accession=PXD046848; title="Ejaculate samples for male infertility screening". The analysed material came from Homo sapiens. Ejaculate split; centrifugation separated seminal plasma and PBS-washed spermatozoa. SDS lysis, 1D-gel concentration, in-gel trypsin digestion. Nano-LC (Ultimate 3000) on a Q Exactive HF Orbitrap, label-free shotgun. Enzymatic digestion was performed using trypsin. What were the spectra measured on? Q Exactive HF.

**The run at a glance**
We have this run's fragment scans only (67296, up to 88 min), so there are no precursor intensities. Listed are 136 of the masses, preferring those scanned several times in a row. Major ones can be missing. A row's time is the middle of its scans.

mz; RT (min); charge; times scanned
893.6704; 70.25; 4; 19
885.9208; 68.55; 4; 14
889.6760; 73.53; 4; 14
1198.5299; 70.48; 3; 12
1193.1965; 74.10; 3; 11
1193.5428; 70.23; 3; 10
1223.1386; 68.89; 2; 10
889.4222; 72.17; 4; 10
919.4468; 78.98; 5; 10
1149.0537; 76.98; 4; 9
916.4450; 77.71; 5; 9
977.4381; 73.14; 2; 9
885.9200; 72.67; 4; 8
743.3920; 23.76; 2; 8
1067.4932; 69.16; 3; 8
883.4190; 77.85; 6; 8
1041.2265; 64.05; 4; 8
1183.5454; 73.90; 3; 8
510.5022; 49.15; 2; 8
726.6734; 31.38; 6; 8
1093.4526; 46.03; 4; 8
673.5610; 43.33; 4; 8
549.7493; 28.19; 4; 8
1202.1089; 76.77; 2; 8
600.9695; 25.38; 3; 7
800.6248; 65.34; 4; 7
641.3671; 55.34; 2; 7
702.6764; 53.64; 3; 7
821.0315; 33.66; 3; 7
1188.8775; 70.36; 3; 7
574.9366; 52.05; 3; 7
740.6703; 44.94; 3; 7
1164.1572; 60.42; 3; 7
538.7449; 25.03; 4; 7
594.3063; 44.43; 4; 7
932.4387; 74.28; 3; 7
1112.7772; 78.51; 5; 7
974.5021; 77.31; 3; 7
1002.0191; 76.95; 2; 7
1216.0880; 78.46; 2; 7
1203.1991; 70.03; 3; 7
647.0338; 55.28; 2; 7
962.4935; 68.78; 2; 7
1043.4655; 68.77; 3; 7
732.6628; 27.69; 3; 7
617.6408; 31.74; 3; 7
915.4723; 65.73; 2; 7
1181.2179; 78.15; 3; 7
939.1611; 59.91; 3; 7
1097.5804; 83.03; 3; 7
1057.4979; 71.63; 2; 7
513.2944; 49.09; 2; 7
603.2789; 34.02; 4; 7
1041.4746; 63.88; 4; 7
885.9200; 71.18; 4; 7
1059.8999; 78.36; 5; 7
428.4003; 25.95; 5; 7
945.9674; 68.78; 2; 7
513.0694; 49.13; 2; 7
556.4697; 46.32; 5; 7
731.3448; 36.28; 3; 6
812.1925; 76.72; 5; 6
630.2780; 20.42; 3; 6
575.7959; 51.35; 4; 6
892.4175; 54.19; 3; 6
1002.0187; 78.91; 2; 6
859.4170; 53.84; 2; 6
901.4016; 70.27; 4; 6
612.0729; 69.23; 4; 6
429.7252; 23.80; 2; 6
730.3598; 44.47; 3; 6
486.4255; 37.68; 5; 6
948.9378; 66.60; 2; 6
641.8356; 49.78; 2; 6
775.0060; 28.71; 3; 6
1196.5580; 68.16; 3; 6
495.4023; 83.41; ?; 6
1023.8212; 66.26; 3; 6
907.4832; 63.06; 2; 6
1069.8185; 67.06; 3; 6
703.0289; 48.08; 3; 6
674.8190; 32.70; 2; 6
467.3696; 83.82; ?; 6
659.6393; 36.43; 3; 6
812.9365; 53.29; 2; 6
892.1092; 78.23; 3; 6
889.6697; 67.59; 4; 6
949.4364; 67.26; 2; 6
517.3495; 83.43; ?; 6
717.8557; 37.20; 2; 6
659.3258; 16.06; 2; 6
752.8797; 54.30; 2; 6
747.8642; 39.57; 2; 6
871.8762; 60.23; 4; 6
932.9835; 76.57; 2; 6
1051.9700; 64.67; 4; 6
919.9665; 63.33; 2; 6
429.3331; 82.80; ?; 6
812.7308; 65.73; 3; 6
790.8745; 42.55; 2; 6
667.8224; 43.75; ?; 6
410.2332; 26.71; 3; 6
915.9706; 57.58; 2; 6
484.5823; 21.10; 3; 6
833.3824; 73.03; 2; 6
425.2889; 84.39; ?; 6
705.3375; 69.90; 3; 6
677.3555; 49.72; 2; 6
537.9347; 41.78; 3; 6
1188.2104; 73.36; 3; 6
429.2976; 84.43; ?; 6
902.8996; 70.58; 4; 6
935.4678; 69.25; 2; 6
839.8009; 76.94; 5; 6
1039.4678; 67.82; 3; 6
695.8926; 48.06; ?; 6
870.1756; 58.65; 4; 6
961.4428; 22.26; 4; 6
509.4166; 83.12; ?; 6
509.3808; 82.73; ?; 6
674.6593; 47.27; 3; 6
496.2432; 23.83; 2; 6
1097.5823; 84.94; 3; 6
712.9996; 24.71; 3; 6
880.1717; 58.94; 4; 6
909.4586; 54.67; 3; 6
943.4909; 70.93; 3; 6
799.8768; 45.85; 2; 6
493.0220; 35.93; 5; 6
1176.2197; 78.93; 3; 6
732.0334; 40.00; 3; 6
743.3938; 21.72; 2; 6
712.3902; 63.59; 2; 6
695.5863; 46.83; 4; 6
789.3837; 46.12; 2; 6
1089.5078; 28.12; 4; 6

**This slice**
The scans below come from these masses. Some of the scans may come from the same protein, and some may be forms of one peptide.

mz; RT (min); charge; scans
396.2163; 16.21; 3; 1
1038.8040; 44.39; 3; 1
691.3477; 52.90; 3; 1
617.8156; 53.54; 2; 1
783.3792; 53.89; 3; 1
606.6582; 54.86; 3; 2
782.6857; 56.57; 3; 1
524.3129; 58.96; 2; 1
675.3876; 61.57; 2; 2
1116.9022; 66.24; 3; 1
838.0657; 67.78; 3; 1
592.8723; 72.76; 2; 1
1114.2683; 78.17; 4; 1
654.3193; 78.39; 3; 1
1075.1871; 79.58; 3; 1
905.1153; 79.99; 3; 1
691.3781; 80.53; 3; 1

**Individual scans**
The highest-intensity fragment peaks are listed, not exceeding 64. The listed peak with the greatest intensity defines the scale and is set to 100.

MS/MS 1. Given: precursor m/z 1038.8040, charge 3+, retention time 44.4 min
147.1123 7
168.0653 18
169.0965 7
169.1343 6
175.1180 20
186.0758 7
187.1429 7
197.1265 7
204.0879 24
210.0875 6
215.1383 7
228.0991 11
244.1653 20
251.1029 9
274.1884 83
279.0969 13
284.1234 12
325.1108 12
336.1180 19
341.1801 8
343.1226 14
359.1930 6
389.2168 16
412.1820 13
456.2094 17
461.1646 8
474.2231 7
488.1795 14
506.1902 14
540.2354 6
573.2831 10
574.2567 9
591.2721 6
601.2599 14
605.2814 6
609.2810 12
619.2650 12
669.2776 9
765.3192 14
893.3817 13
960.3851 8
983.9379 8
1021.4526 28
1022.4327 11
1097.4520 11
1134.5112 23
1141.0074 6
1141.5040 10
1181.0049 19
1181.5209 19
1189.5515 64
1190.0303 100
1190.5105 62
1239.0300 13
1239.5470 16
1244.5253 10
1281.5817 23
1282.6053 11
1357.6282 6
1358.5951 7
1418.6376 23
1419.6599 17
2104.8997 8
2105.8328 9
Explained peaks: 175.1180: y1 +R, 274.1884: y2 +V, 389.2168: y3 +D, 605.2814: y5 +TD, 765.3192: y6 +C[+57.0215], 893.3817: y7 +Q, 1021.4526: y8 +Q, 1134.5112: y9 +I, 1281.5817: y10 +F, 1418.6376: y11 +H, 983.9379: y16^2+, 1141.5040: y19^2+ +GEQ[+0.9840], 1190.0303: y20^2+ +P, 1239.5470: y21^2+ +V, 279.0969: b2 +YD, 336.1180: b3 +G, 1181.0049: y20-H2O^2+, 1181.5209: y20-NH3^2+, 506.1902: b5-H2O, 619.2650: b6-H2O, 251.1029: a2, 169.1343: internal VP-CO, 187.1429: internal TI-CO, 197.1265: internal VP, 215.1383: internal TI, 284.1234: internal PGE, 359.1930: internal GSTI
Suggested sequence: YDGSTIVPGEQ[+0.9840]GAEYQHFIQQC[+57.0215]TDDVR 80%; else YDGSTIVPGEQGAEYQHFIQQC[+57.0215]TDDVR as its M+1 isotope 5%
From: Coactosin-like protein (COTL1, Q14019)

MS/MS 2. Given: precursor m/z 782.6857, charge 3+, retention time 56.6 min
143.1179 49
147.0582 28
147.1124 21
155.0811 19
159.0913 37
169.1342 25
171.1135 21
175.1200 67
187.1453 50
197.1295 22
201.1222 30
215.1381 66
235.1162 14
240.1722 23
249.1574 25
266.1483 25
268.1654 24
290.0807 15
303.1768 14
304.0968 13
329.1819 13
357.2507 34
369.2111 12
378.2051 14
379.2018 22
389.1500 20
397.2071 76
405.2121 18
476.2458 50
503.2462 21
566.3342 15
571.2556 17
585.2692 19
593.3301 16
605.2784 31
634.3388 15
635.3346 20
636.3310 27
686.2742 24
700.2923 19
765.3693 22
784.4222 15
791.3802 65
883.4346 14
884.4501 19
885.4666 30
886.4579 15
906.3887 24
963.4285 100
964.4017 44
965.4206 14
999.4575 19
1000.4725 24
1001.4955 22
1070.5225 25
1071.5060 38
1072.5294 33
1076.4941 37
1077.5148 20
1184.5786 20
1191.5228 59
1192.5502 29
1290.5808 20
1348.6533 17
Explained peaks: 175.1200: y1 +R, 405.2121: y3 +TE, 476.2458: y4 +A, 605.2784: y5 +E, 791.3802: y6 +W, 906.3887: y7 +D, 963.4285: y8 +G, 1076.4941: y9 +L, 1191.5228: y10 +D, 1290.5808: y11 +V, 304.0968: b2 +E[+14.0157]C[+57.0215], 571.2556: b5 +PGI, 700.2923: b6 +E, 268.1654: internal PGI, 397.2071: internal PGIE, 593.3301: internal PGIEPV, 159.0913: imm. W
Suggested sequence: E[+14.0157]C[+57.0215]PGIEPVC[+57.0215]VDLGDWEATER 75%; else EC[+57.0215]PGIE[+14.0157]PVC[+57.0215]VDLGDWEATER 10%
The site of the modification is ambiguous.
From: L-xylulose reductase (DCXR, Q7Z4W1)

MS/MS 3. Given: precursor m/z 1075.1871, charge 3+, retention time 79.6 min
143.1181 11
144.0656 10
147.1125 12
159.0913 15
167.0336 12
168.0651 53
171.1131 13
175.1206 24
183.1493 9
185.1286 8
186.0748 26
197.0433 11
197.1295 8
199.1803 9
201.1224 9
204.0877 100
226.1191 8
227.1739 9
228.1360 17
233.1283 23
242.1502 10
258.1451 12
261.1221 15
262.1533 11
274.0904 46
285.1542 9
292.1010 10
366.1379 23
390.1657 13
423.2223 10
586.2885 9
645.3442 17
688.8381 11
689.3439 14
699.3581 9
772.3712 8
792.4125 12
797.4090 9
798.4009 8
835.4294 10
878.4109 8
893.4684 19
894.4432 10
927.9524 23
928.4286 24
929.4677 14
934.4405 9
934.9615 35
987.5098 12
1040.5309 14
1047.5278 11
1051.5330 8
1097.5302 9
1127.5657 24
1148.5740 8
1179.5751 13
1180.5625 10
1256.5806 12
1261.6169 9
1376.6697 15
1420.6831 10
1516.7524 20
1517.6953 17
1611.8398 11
Explained peaks: 175.1206: y1 +R, 645.3442: y5, 792.4125: y6 +F, 893.4684: y7 +T, 1040.5309: y8 +F, 1127.5657: y9 +S, 228.1360: b2 +LN, 797.4090: b6, 1376.6697: b11, 688.8381: b11^2+, 772.3712: b13-NH3^2+, 894.4432: b15-NH3^2+, 390.1657: internal PYE, 159.0913: imm. W, 689.3439: b11^2+ iso1
Suggested sequence: LNVFHWHLVDDPSFPYESFTFPELMR 90%
From: Beta-hexosaminidase subunit alpha (HEXA, P06865)

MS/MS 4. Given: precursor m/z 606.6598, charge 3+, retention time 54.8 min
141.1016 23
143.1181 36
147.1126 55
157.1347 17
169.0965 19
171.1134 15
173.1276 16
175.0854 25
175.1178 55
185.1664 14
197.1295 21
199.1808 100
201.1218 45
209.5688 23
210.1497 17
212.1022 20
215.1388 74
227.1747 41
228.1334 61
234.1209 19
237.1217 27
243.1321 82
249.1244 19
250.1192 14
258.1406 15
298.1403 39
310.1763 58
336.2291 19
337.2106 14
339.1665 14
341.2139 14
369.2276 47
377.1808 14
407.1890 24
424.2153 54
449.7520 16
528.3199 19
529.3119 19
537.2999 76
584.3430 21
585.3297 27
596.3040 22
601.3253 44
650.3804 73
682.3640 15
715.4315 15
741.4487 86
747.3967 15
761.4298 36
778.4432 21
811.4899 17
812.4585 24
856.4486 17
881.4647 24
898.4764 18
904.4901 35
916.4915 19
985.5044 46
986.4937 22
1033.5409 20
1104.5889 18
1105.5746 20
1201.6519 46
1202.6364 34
Explained peaks: 175.1178: y1 +R, 369.2276: y3 +PP, 741.4487: y6 +PFK, 904.4901: y7 +Y, 1033.5409: y8 +E, 1104.5889: y9 +A, 1201.6519: y10 +P, 601.3253: y10^2+, 243.1321: b2 +IE, 215.1388: a2, 298.1403: internal PAE
Suggested sequence: IEINFPAEYPFKPPR 99%
From: Ubiquitin-conjugating enzyme E2 L5 (UBE2L5, A0A1B0GUS4)

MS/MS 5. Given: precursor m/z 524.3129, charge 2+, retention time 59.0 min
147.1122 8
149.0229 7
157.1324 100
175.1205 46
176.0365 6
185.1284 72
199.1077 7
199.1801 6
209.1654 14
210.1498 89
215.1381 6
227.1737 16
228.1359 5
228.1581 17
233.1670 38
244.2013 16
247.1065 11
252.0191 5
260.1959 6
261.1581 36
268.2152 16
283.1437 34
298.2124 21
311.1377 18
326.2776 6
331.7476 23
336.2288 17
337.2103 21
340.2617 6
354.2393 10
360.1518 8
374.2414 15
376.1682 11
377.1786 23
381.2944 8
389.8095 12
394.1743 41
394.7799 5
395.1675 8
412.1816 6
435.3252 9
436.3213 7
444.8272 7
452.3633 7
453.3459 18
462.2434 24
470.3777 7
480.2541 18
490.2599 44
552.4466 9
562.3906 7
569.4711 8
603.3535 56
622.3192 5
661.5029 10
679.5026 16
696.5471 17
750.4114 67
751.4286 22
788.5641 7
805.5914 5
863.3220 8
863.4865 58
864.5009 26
Explained peaks: 175.1205: y1 +R, 377.1786: y3 +SD, 490.2599: y4 +L, 603.3535: y5 +L, 750.4114: y6 +F, 863.4865: y7 +L, 185.1284: b2 +AI, 298.2124: b3 +L, 360.1518: y3-NH3, 157.1324: a2, 374.2414: internal ILF
Suggested sequence: AILFLLSDR 99%
From: L-xylulose reductase (DCXR, Q7Z4W1)

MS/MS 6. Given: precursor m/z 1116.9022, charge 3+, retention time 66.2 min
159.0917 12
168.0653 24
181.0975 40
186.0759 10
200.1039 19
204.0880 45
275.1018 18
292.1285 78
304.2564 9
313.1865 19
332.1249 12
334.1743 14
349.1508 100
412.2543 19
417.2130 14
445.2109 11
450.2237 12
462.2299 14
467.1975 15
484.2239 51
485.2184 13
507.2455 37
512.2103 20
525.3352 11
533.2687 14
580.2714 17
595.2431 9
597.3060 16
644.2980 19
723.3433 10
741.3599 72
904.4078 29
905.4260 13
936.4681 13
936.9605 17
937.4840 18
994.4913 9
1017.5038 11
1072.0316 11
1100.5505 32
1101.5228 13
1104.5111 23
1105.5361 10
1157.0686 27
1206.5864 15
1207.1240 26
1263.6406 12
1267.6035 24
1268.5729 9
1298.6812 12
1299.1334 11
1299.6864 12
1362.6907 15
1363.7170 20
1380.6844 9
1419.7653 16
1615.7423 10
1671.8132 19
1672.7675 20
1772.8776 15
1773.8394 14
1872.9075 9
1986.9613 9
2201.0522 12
Explained peaks: 450.2237: y4, 507.2455: y5 +G, 644.2980: y6 +H, 741.3599: y7 +P, 904.4078: y8 +Y, 1017.5038: y9 +I, 1104.5111: y10 +S, 1267.6035: y11 +Y, 1380.6844: y12 +L, 1671.8132: y15 +GPH, 1772.8776: y16 +T, 936.4681: y17^2+ +V, 1986.9613: y18 +D, 1072.0316: y20^2+ +GV, 1100.5505: y21^2+ +G, 1157.0686: y22^2+ +L, 1298.6812: y25^2+ +ALV, 1362.6907: y27^2+ +GA, 292.1285: b2 +YQ, 349.1508: b3 +G, 512.2103: b4 +Y, 937.4840: b9, 723.3433: y7-H2O, 275.1018: b2-NH3, 332.1249: b3-NH3, 484.2239: a4, 200.1039: internal GAA, 313.1865: internal IGAA, 334.1743: internal GYI
Suggested sequence: YQGYIGAALVLGGVDVTGPHLYSIYPHGSTDK 99%
From: Proteasome subunit beta type-7 (PSMB7, Q99436)

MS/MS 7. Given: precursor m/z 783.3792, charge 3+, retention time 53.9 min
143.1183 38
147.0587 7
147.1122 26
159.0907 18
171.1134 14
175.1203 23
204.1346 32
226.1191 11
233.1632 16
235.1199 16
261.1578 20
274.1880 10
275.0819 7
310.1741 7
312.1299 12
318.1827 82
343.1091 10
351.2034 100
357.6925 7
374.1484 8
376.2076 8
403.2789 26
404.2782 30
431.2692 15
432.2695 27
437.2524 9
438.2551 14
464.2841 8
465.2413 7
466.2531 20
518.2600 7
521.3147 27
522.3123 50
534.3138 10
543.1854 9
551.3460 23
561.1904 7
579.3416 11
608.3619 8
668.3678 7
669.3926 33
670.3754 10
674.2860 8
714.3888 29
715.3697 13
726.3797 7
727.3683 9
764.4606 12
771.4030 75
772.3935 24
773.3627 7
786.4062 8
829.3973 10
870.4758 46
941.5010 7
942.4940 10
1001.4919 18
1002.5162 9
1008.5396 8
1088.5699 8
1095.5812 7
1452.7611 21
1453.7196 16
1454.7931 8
Explained peaks: 175.1203: y1 +R, 274.1880: y2 +V, 518.2600: y4 +DE, 714.3888: y6 +PV, 357.6925: y6^2+, 771.4030: y7 +G, 870.4758: y8 +V, 1001.4919: y9 +M, 561.1904: b5, 674.2860: b6 +I, 773.3627: b7 +V, 829.3973: y16-NH3^2+, 343.1091: b3-H2O, 543.1854: b5-H2O
Suggested sequence: E[+14.0157]GC[+57.0215]EAIVDTGTSLMVGPVDEVR 35%
From: Cathepsin D (CTSD, P07339), if the peptide is right

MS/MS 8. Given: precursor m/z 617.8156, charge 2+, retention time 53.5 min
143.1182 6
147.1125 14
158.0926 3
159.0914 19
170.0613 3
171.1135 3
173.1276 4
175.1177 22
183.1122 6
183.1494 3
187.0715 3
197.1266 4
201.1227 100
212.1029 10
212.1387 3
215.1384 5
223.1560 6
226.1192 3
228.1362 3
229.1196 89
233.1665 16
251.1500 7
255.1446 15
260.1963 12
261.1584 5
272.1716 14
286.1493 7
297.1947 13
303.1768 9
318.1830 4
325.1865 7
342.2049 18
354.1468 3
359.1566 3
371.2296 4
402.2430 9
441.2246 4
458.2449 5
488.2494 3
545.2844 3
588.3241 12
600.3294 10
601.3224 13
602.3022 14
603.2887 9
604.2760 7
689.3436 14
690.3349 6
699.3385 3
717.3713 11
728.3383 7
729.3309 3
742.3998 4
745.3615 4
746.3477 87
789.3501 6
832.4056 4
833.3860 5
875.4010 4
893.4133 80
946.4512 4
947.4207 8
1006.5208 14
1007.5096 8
Explained peaks: 175.1177: y1 +R, 272.1716: y2 +P, 458.2449: y3 +W, 545.2844: y4 +S, 602.3022: y5 +G, 689.3436: y6 +S, 746.3477: y7 +G, 893.4133: y8 +F, 1006.5208: y9 +L, 229.1196: b2 +DL, 342.2049: b3 +L, 690.3349: b7, 158.0926: y1-NH3, 255.1446: y2-NH3, 441.2246: y3-NH3, 728.3383: y7-H2O, 729.3309: y7-NH3, 875.4010: y8-H2O, 201.1227: a2, 233.1665: internal LF-CO, 261.1584: internal LF, 318.1830: internal LFG, 159.0914: imm. W
Suggested sequence: DLLFGSGSWPR 99%
From: Beta-hexosaminidase subunit alpha (HEXA, P06865)

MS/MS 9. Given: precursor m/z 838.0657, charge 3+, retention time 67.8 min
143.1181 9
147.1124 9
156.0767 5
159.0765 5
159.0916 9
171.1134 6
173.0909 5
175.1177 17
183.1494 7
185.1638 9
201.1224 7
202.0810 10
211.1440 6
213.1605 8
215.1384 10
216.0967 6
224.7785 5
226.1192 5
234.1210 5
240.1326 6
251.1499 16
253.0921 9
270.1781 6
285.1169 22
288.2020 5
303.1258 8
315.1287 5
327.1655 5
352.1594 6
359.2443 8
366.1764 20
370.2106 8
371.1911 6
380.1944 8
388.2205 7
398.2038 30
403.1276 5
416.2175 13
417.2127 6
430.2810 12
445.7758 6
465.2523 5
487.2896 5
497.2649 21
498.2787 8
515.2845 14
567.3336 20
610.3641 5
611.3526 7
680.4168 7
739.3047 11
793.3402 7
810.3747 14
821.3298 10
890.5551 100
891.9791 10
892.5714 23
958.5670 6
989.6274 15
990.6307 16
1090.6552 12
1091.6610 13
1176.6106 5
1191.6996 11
Explained peaks: no ion series assigned
Suggested sequence: unknown

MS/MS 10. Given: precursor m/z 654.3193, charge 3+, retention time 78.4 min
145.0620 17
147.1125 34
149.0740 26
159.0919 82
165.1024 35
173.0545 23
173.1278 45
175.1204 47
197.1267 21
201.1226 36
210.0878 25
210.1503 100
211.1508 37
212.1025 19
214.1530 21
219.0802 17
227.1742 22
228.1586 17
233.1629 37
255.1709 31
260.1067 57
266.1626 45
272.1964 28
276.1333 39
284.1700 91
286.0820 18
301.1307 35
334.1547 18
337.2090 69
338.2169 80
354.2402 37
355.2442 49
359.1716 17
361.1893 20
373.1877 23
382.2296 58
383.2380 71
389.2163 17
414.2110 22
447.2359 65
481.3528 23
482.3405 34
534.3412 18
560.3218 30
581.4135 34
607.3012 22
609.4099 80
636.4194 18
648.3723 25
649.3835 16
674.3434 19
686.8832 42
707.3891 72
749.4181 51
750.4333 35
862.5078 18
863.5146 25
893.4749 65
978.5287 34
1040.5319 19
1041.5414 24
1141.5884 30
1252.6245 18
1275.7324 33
Explained peaks: 147.1125: y1 +K, 284.1700: y2 +H, 447.2359: y3 +Y, 560.3218: y4 +L, 707.3891: y5 +F, 893.4749: y6 +W, 1040.5319: y7 +F, 1141.5884: y8 +T, 173.0545: b2 +GD, 266.1626: y2-H2O, 1252.6245: y9-NH3, 286.0820: b3-H2O, 145.0620: a2, 389.2163: internal QLF, 414.2110: internal LYH, 159.0919: imm. W, 1041.5414: y7 iso1
Suggested sequence: GDMQLFQTFWFLYHK 99%
From: Sphingomyelin phosphodiesterase (SMPD1, P17405)

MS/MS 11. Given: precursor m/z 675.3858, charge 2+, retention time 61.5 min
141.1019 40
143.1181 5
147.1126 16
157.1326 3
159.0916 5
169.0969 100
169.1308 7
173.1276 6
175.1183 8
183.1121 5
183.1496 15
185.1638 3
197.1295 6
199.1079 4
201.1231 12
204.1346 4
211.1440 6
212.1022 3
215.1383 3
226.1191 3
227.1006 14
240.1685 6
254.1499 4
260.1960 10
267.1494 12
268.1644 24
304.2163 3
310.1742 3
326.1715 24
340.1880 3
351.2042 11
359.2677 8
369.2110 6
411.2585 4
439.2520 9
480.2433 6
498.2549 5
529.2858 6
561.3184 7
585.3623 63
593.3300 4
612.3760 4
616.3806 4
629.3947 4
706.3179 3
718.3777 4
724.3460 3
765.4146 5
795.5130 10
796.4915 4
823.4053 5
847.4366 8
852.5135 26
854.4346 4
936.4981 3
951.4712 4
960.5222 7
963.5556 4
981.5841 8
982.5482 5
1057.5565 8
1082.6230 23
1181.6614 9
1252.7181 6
Explained peaks: 147.1126: y1 +K, 260.1960: y2 +L, 359.2677: y3 +V, 585.3623: y5 +PE, 795.5130: y7 +PI, 852.5135: y8 +G, 1082.6230: y10 +TE, 1181.6614: y11 +V, 1252.7181: y12 +A, 169.0969: b2 +PA, 268.1644: b3 +V, 369.2110: b4 +T, 498.2549: b5 +E, 765.4146: b8 +GPI, 963.5556: y9-H2O, 351.2042: b4-H2O, 480.2433: b5-H2O, 141.1019: a2, 240.1685: a3, 173.1276: internal VT-CO, 183.1121: internal VT-H2O, 183.1496: internal PI-CO, 199.1079: internal PE-CO, 201.1231: internal VT, 211.1440: internal PI, 227.1006: internal PE, 326.1715: internal PEV, 340.1880: internal IPE, 439.2520: internal IPEV
Suggested sequence: PAVTEGPIPEVLK 99%
From: Cathepsin D (CTSD, P07339)

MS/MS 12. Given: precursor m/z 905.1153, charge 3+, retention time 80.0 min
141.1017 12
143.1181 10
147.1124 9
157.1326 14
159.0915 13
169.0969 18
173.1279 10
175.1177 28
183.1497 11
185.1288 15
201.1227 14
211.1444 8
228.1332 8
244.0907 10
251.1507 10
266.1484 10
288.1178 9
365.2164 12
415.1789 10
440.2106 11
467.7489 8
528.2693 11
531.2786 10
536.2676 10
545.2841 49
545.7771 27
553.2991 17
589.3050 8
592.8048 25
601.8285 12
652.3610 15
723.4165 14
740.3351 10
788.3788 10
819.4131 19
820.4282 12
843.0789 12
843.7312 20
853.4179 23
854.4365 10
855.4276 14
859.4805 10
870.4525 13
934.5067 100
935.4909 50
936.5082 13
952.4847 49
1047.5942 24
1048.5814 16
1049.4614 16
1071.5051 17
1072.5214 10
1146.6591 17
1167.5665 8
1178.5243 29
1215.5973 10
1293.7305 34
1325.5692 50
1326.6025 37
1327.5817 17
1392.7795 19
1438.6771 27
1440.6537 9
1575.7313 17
Explained peaks: 175.1177: y1 +R, 589.3050: y4 +EVW, 819.4131: y6 +MV, 1049.4614: y8 +DD, 1178.5243: y9 +E, 1325.5692: y10 +F, 1438.6771: y11 +L, 1575.7313: y12 +H, 788.3788: y12^2+, 1215.5973: y20^2+, 843.0789: y21^3+ +P, 185.1288: b2 +IA, 1167.5665: b21-NH3^2+, 157.1326: a2, 266.1484: internal APP, 365.2164: internal PPAV, 159.0915: imm. W
Suggested sequence: IAPPAVC[+57.0215]QSIVHLFEDDMVEVWR as its M+2 isotope 85%
From: Sphingomyelin phosphodiesterase (SMPD1, P17405)

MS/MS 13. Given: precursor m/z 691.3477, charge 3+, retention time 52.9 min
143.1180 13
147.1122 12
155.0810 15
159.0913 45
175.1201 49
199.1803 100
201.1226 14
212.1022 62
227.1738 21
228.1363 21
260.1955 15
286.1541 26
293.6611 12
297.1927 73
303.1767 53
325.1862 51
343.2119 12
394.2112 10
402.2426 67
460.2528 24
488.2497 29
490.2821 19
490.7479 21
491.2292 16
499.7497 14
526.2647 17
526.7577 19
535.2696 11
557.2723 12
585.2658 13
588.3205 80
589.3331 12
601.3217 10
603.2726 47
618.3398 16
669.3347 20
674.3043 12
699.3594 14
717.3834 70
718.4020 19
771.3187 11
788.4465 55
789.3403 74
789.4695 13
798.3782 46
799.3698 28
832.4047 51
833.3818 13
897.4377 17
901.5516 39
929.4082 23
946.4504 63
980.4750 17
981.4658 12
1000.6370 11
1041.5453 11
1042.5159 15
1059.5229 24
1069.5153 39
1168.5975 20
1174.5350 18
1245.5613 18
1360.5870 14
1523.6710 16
Explained peaks: no ion series assigned
Suggested sequence: unassigned

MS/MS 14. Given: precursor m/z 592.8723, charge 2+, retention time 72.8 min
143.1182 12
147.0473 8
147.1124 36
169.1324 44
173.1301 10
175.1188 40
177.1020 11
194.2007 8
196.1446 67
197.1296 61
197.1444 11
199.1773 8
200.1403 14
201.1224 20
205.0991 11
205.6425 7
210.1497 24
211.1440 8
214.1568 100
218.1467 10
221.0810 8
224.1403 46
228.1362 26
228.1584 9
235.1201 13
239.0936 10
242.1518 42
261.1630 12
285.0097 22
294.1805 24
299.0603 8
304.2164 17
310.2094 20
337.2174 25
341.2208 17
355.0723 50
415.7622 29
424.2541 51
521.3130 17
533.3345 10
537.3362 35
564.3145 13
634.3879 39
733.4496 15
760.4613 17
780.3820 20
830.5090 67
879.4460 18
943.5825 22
Explained peaks: 147.1124: y1 +K, 294.1805: y2 +F, 521.3130: y4 +NI, 634.3879: y5 +L, 733.4496: y6 +V, 830.5090: y7 +P, 415.7622: y7^2+, 943.5825: y8 +L, 242.1518: b2 +QI, 224.1403: b2-H2O, 337.2174: b3-H2O, 533.3345: b5-H2O, 760.4613: b7-H2O, 214.1568: a2, 169.1324: internal PV-CO, 197.1296: internal PV, 211.1440: internal LP, 310.2094: internal LPV, 424.2541: internal PVLN, 537.3362: internal PVLNI
Suggested sequence: QILPVLNIFK 99%
From: Parkin coregulated gene protein (PACRG, Q96M98)

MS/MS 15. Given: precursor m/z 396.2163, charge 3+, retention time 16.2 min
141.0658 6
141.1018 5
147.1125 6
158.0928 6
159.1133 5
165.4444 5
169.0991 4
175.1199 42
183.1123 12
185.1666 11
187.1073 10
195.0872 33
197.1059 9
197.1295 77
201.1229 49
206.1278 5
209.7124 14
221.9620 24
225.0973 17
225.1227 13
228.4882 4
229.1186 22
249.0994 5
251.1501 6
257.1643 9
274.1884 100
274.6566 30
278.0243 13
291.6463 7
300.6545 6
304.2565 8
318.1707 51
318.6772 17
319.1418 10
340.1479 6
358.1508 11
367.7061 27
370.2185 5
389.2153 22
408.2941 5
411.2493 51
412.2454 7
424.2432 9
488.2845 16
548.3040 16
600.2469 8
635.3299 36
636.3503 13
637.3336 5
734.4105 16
Explained peaks: no ion series assigned
Suggested sequence: no confident match

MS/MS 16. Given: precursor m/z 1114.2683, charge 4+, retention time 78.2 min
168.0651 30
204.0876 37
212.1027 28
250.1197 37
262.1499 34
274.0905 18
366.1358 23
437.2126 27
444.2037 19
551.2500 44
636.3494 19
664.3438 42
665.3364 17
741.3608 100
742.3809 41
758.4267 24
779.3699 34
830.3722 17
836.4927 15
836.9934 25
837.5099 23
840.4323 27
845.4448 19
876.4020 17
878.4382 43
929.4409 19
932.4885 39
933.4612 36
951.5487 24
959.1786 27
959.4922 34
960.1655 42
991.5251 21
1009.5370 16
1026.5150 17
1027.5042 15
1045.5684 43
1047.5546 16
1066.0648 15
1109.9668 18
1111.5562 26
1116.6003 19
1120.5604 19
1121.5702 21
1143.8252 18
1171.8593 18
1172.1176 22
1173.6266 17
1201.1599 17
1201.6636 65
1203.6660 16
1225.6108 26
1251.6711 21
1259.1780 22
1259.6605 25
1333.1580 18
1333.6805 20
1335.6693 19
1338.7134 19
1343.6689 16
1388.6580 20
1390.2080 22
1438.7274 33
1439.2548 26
Explained peaks: 444.2037: y3 +HC[+57.0215]K, 741.3608: y6 +PSI, 840.4323: y7 +V, 1026.5150: y8 +W, 1388.6580: y24^2+, 1121.5702: y9-H2O, 250.1197: a2
Suggested sequence: NYMDAQYYGEIGIGTPPQC[+57.0215]FTVVFDTGSSNLWVPSIHC[+57.0215]K as its M+2 isotope 55%
From: Cathepsin D (CTSD, P07339), if the peptide is right

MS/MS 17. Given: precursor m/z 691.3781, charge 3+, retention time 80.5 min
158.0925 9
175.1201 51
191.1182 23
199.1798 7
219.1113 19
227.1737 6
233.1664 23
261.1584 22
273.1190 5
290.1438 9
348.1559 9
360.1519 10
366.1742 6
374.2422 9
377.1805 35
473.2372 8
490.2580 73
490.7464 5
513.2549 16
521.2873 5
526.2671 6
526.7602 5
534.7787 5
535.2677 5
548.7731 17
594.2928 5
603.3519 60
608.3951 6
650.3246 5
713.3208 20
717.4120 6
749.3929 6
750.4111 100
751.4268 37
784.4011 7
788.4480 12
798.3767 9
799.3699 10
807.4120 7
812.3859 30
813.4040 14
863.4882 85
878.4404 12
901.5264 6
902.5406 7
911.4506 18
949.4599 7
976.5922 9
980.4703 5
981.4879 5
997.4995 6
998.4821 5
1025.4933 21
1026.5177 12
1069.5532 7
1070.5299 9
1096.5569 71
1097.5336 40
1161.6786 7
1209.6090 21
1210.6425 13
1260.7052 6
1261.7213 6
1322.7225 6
Relative to scan 5, the neutral mass is about 1024.50 Da heavier. The peaks in common include scan 5's y1, y3, y4, y5, y6 and y7. Shifted by that mass: scan 5's b2 to 1209.6090 (b11 here), b3 to 1322.7225 (b12 here).
Explained peaks: 175.1201: y1 +R, 290.1438: y2 +D, 377.1805: y3 +S, 490.2580: y4 +L, 603.3519: y5 +L, 750.4111: y6 +F, 863.4882: y7 +L, 976.5922: y8 +I, 1161.6786: y10 +NA, 219.1113: b2 +FA, 348.1559: b3 +E, 713.3208: b6 +VEH, 812.3859: b7 +V, 911.4506: b8 +V, 1025.4933: b9 +N, 513.2549: b9^2+, 1096.5569: b10 +A, 548.7731: b10^2+, 1209.6090: b11 +I, 1322.7225: b12 +L, 158.0925: y1-NH3, 273.1190: y2-NH3, 360.1519: y3-NH3, 473.2372: y4-NH3, 191.1182: a2, 784.4011: a7, 997.4995: a9, 199.1798: internal IL-CO, 227.1737: internal IL, 261.1584: internal LF, 366.1742: internal VEH, 374.2422: internal ILF
Suggested sequence: FAEVEHVVNAILFLLSDR 99%
From: L-xylulose reductase (DCXR, Q7Z4W1)

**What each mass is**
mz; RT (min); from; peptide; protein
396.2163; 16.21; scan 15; not assigned; -
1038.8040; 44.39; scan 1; YDGSTIVPGEQ[+0.9840]GAEYQHFIQQC[+57.0215]TDDVR (modification uncertain); COTL1
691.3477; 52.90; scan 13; not assigned; -
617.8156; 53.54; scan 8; DLLFGSGSWPR; HEXA
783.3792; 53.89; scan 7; E[+14.0157]GC[+57.0215]EAIVDTGTSLMVGPVDEVR (only a guess); CTSD, if the peptide is right
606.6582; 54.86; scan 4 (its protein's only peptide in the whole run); IEINFPAEYPFKPPR; UBE2L5 (rests on one peptide)
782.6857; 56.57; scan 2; E[+14.0157]C[+57.0215]PGIEPVC[+57.0215]VDLGDWEATER (site uncertain); DCXR
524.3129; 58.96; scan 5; AILFLLSDR; DCXR
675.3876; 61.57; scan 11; PAVTEGPIPEVLK; CTSD
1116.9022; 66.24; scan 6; YQGYIGAALVLGGVDVTGPHLYSIYPHGSTDK; PSMB7
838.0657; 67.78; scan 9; not assigned; -
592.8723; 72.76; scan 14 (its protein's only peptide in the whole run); QILPVLNIFK; PACRG (rests on one peptide)
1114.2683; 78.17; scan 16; NYMDAQYYGEIGIGTPPQC[+57.0215]FTVVFDTGSSNLWVPSIHC[+57.0215]K as its M+2 isotope (uncertain); CTSD, if the peptide is right
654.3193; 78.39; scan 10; GDMQLFQTFWFLYHK; SMPD1
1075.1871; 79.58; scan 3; LNVFHWHLVDDPSFPYESFTFPELMR; HEXA
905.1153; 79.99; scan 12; IAPPAVC[+57.0215]QSIVHLFEDDMVEVWR as its M+2 isotope; SMPD1
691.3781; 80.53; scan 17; FAEVEHVVNAILFLLSDR; DCXR

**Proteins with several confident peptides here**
- Scans 2, 5 and 17: 3 peptides of L-xylulose reductase (DCXR, Q7Z4W1). These scans cover residues 50-69 and 209-226 of its 244 residues.
- Scans 3 and 8: 2 peptides of Beta-hexosaminidase subunit alpha (HEXA, P06865). These scans cover residues 70-80 and 198-223 of its 529 residues.
- Scans 10 and 12: 2 peptides of Sphingomyelin phosphodiesterase (SMPD1, P17405). These scans cover residues 127-149 and 564-578 of its 631 residues.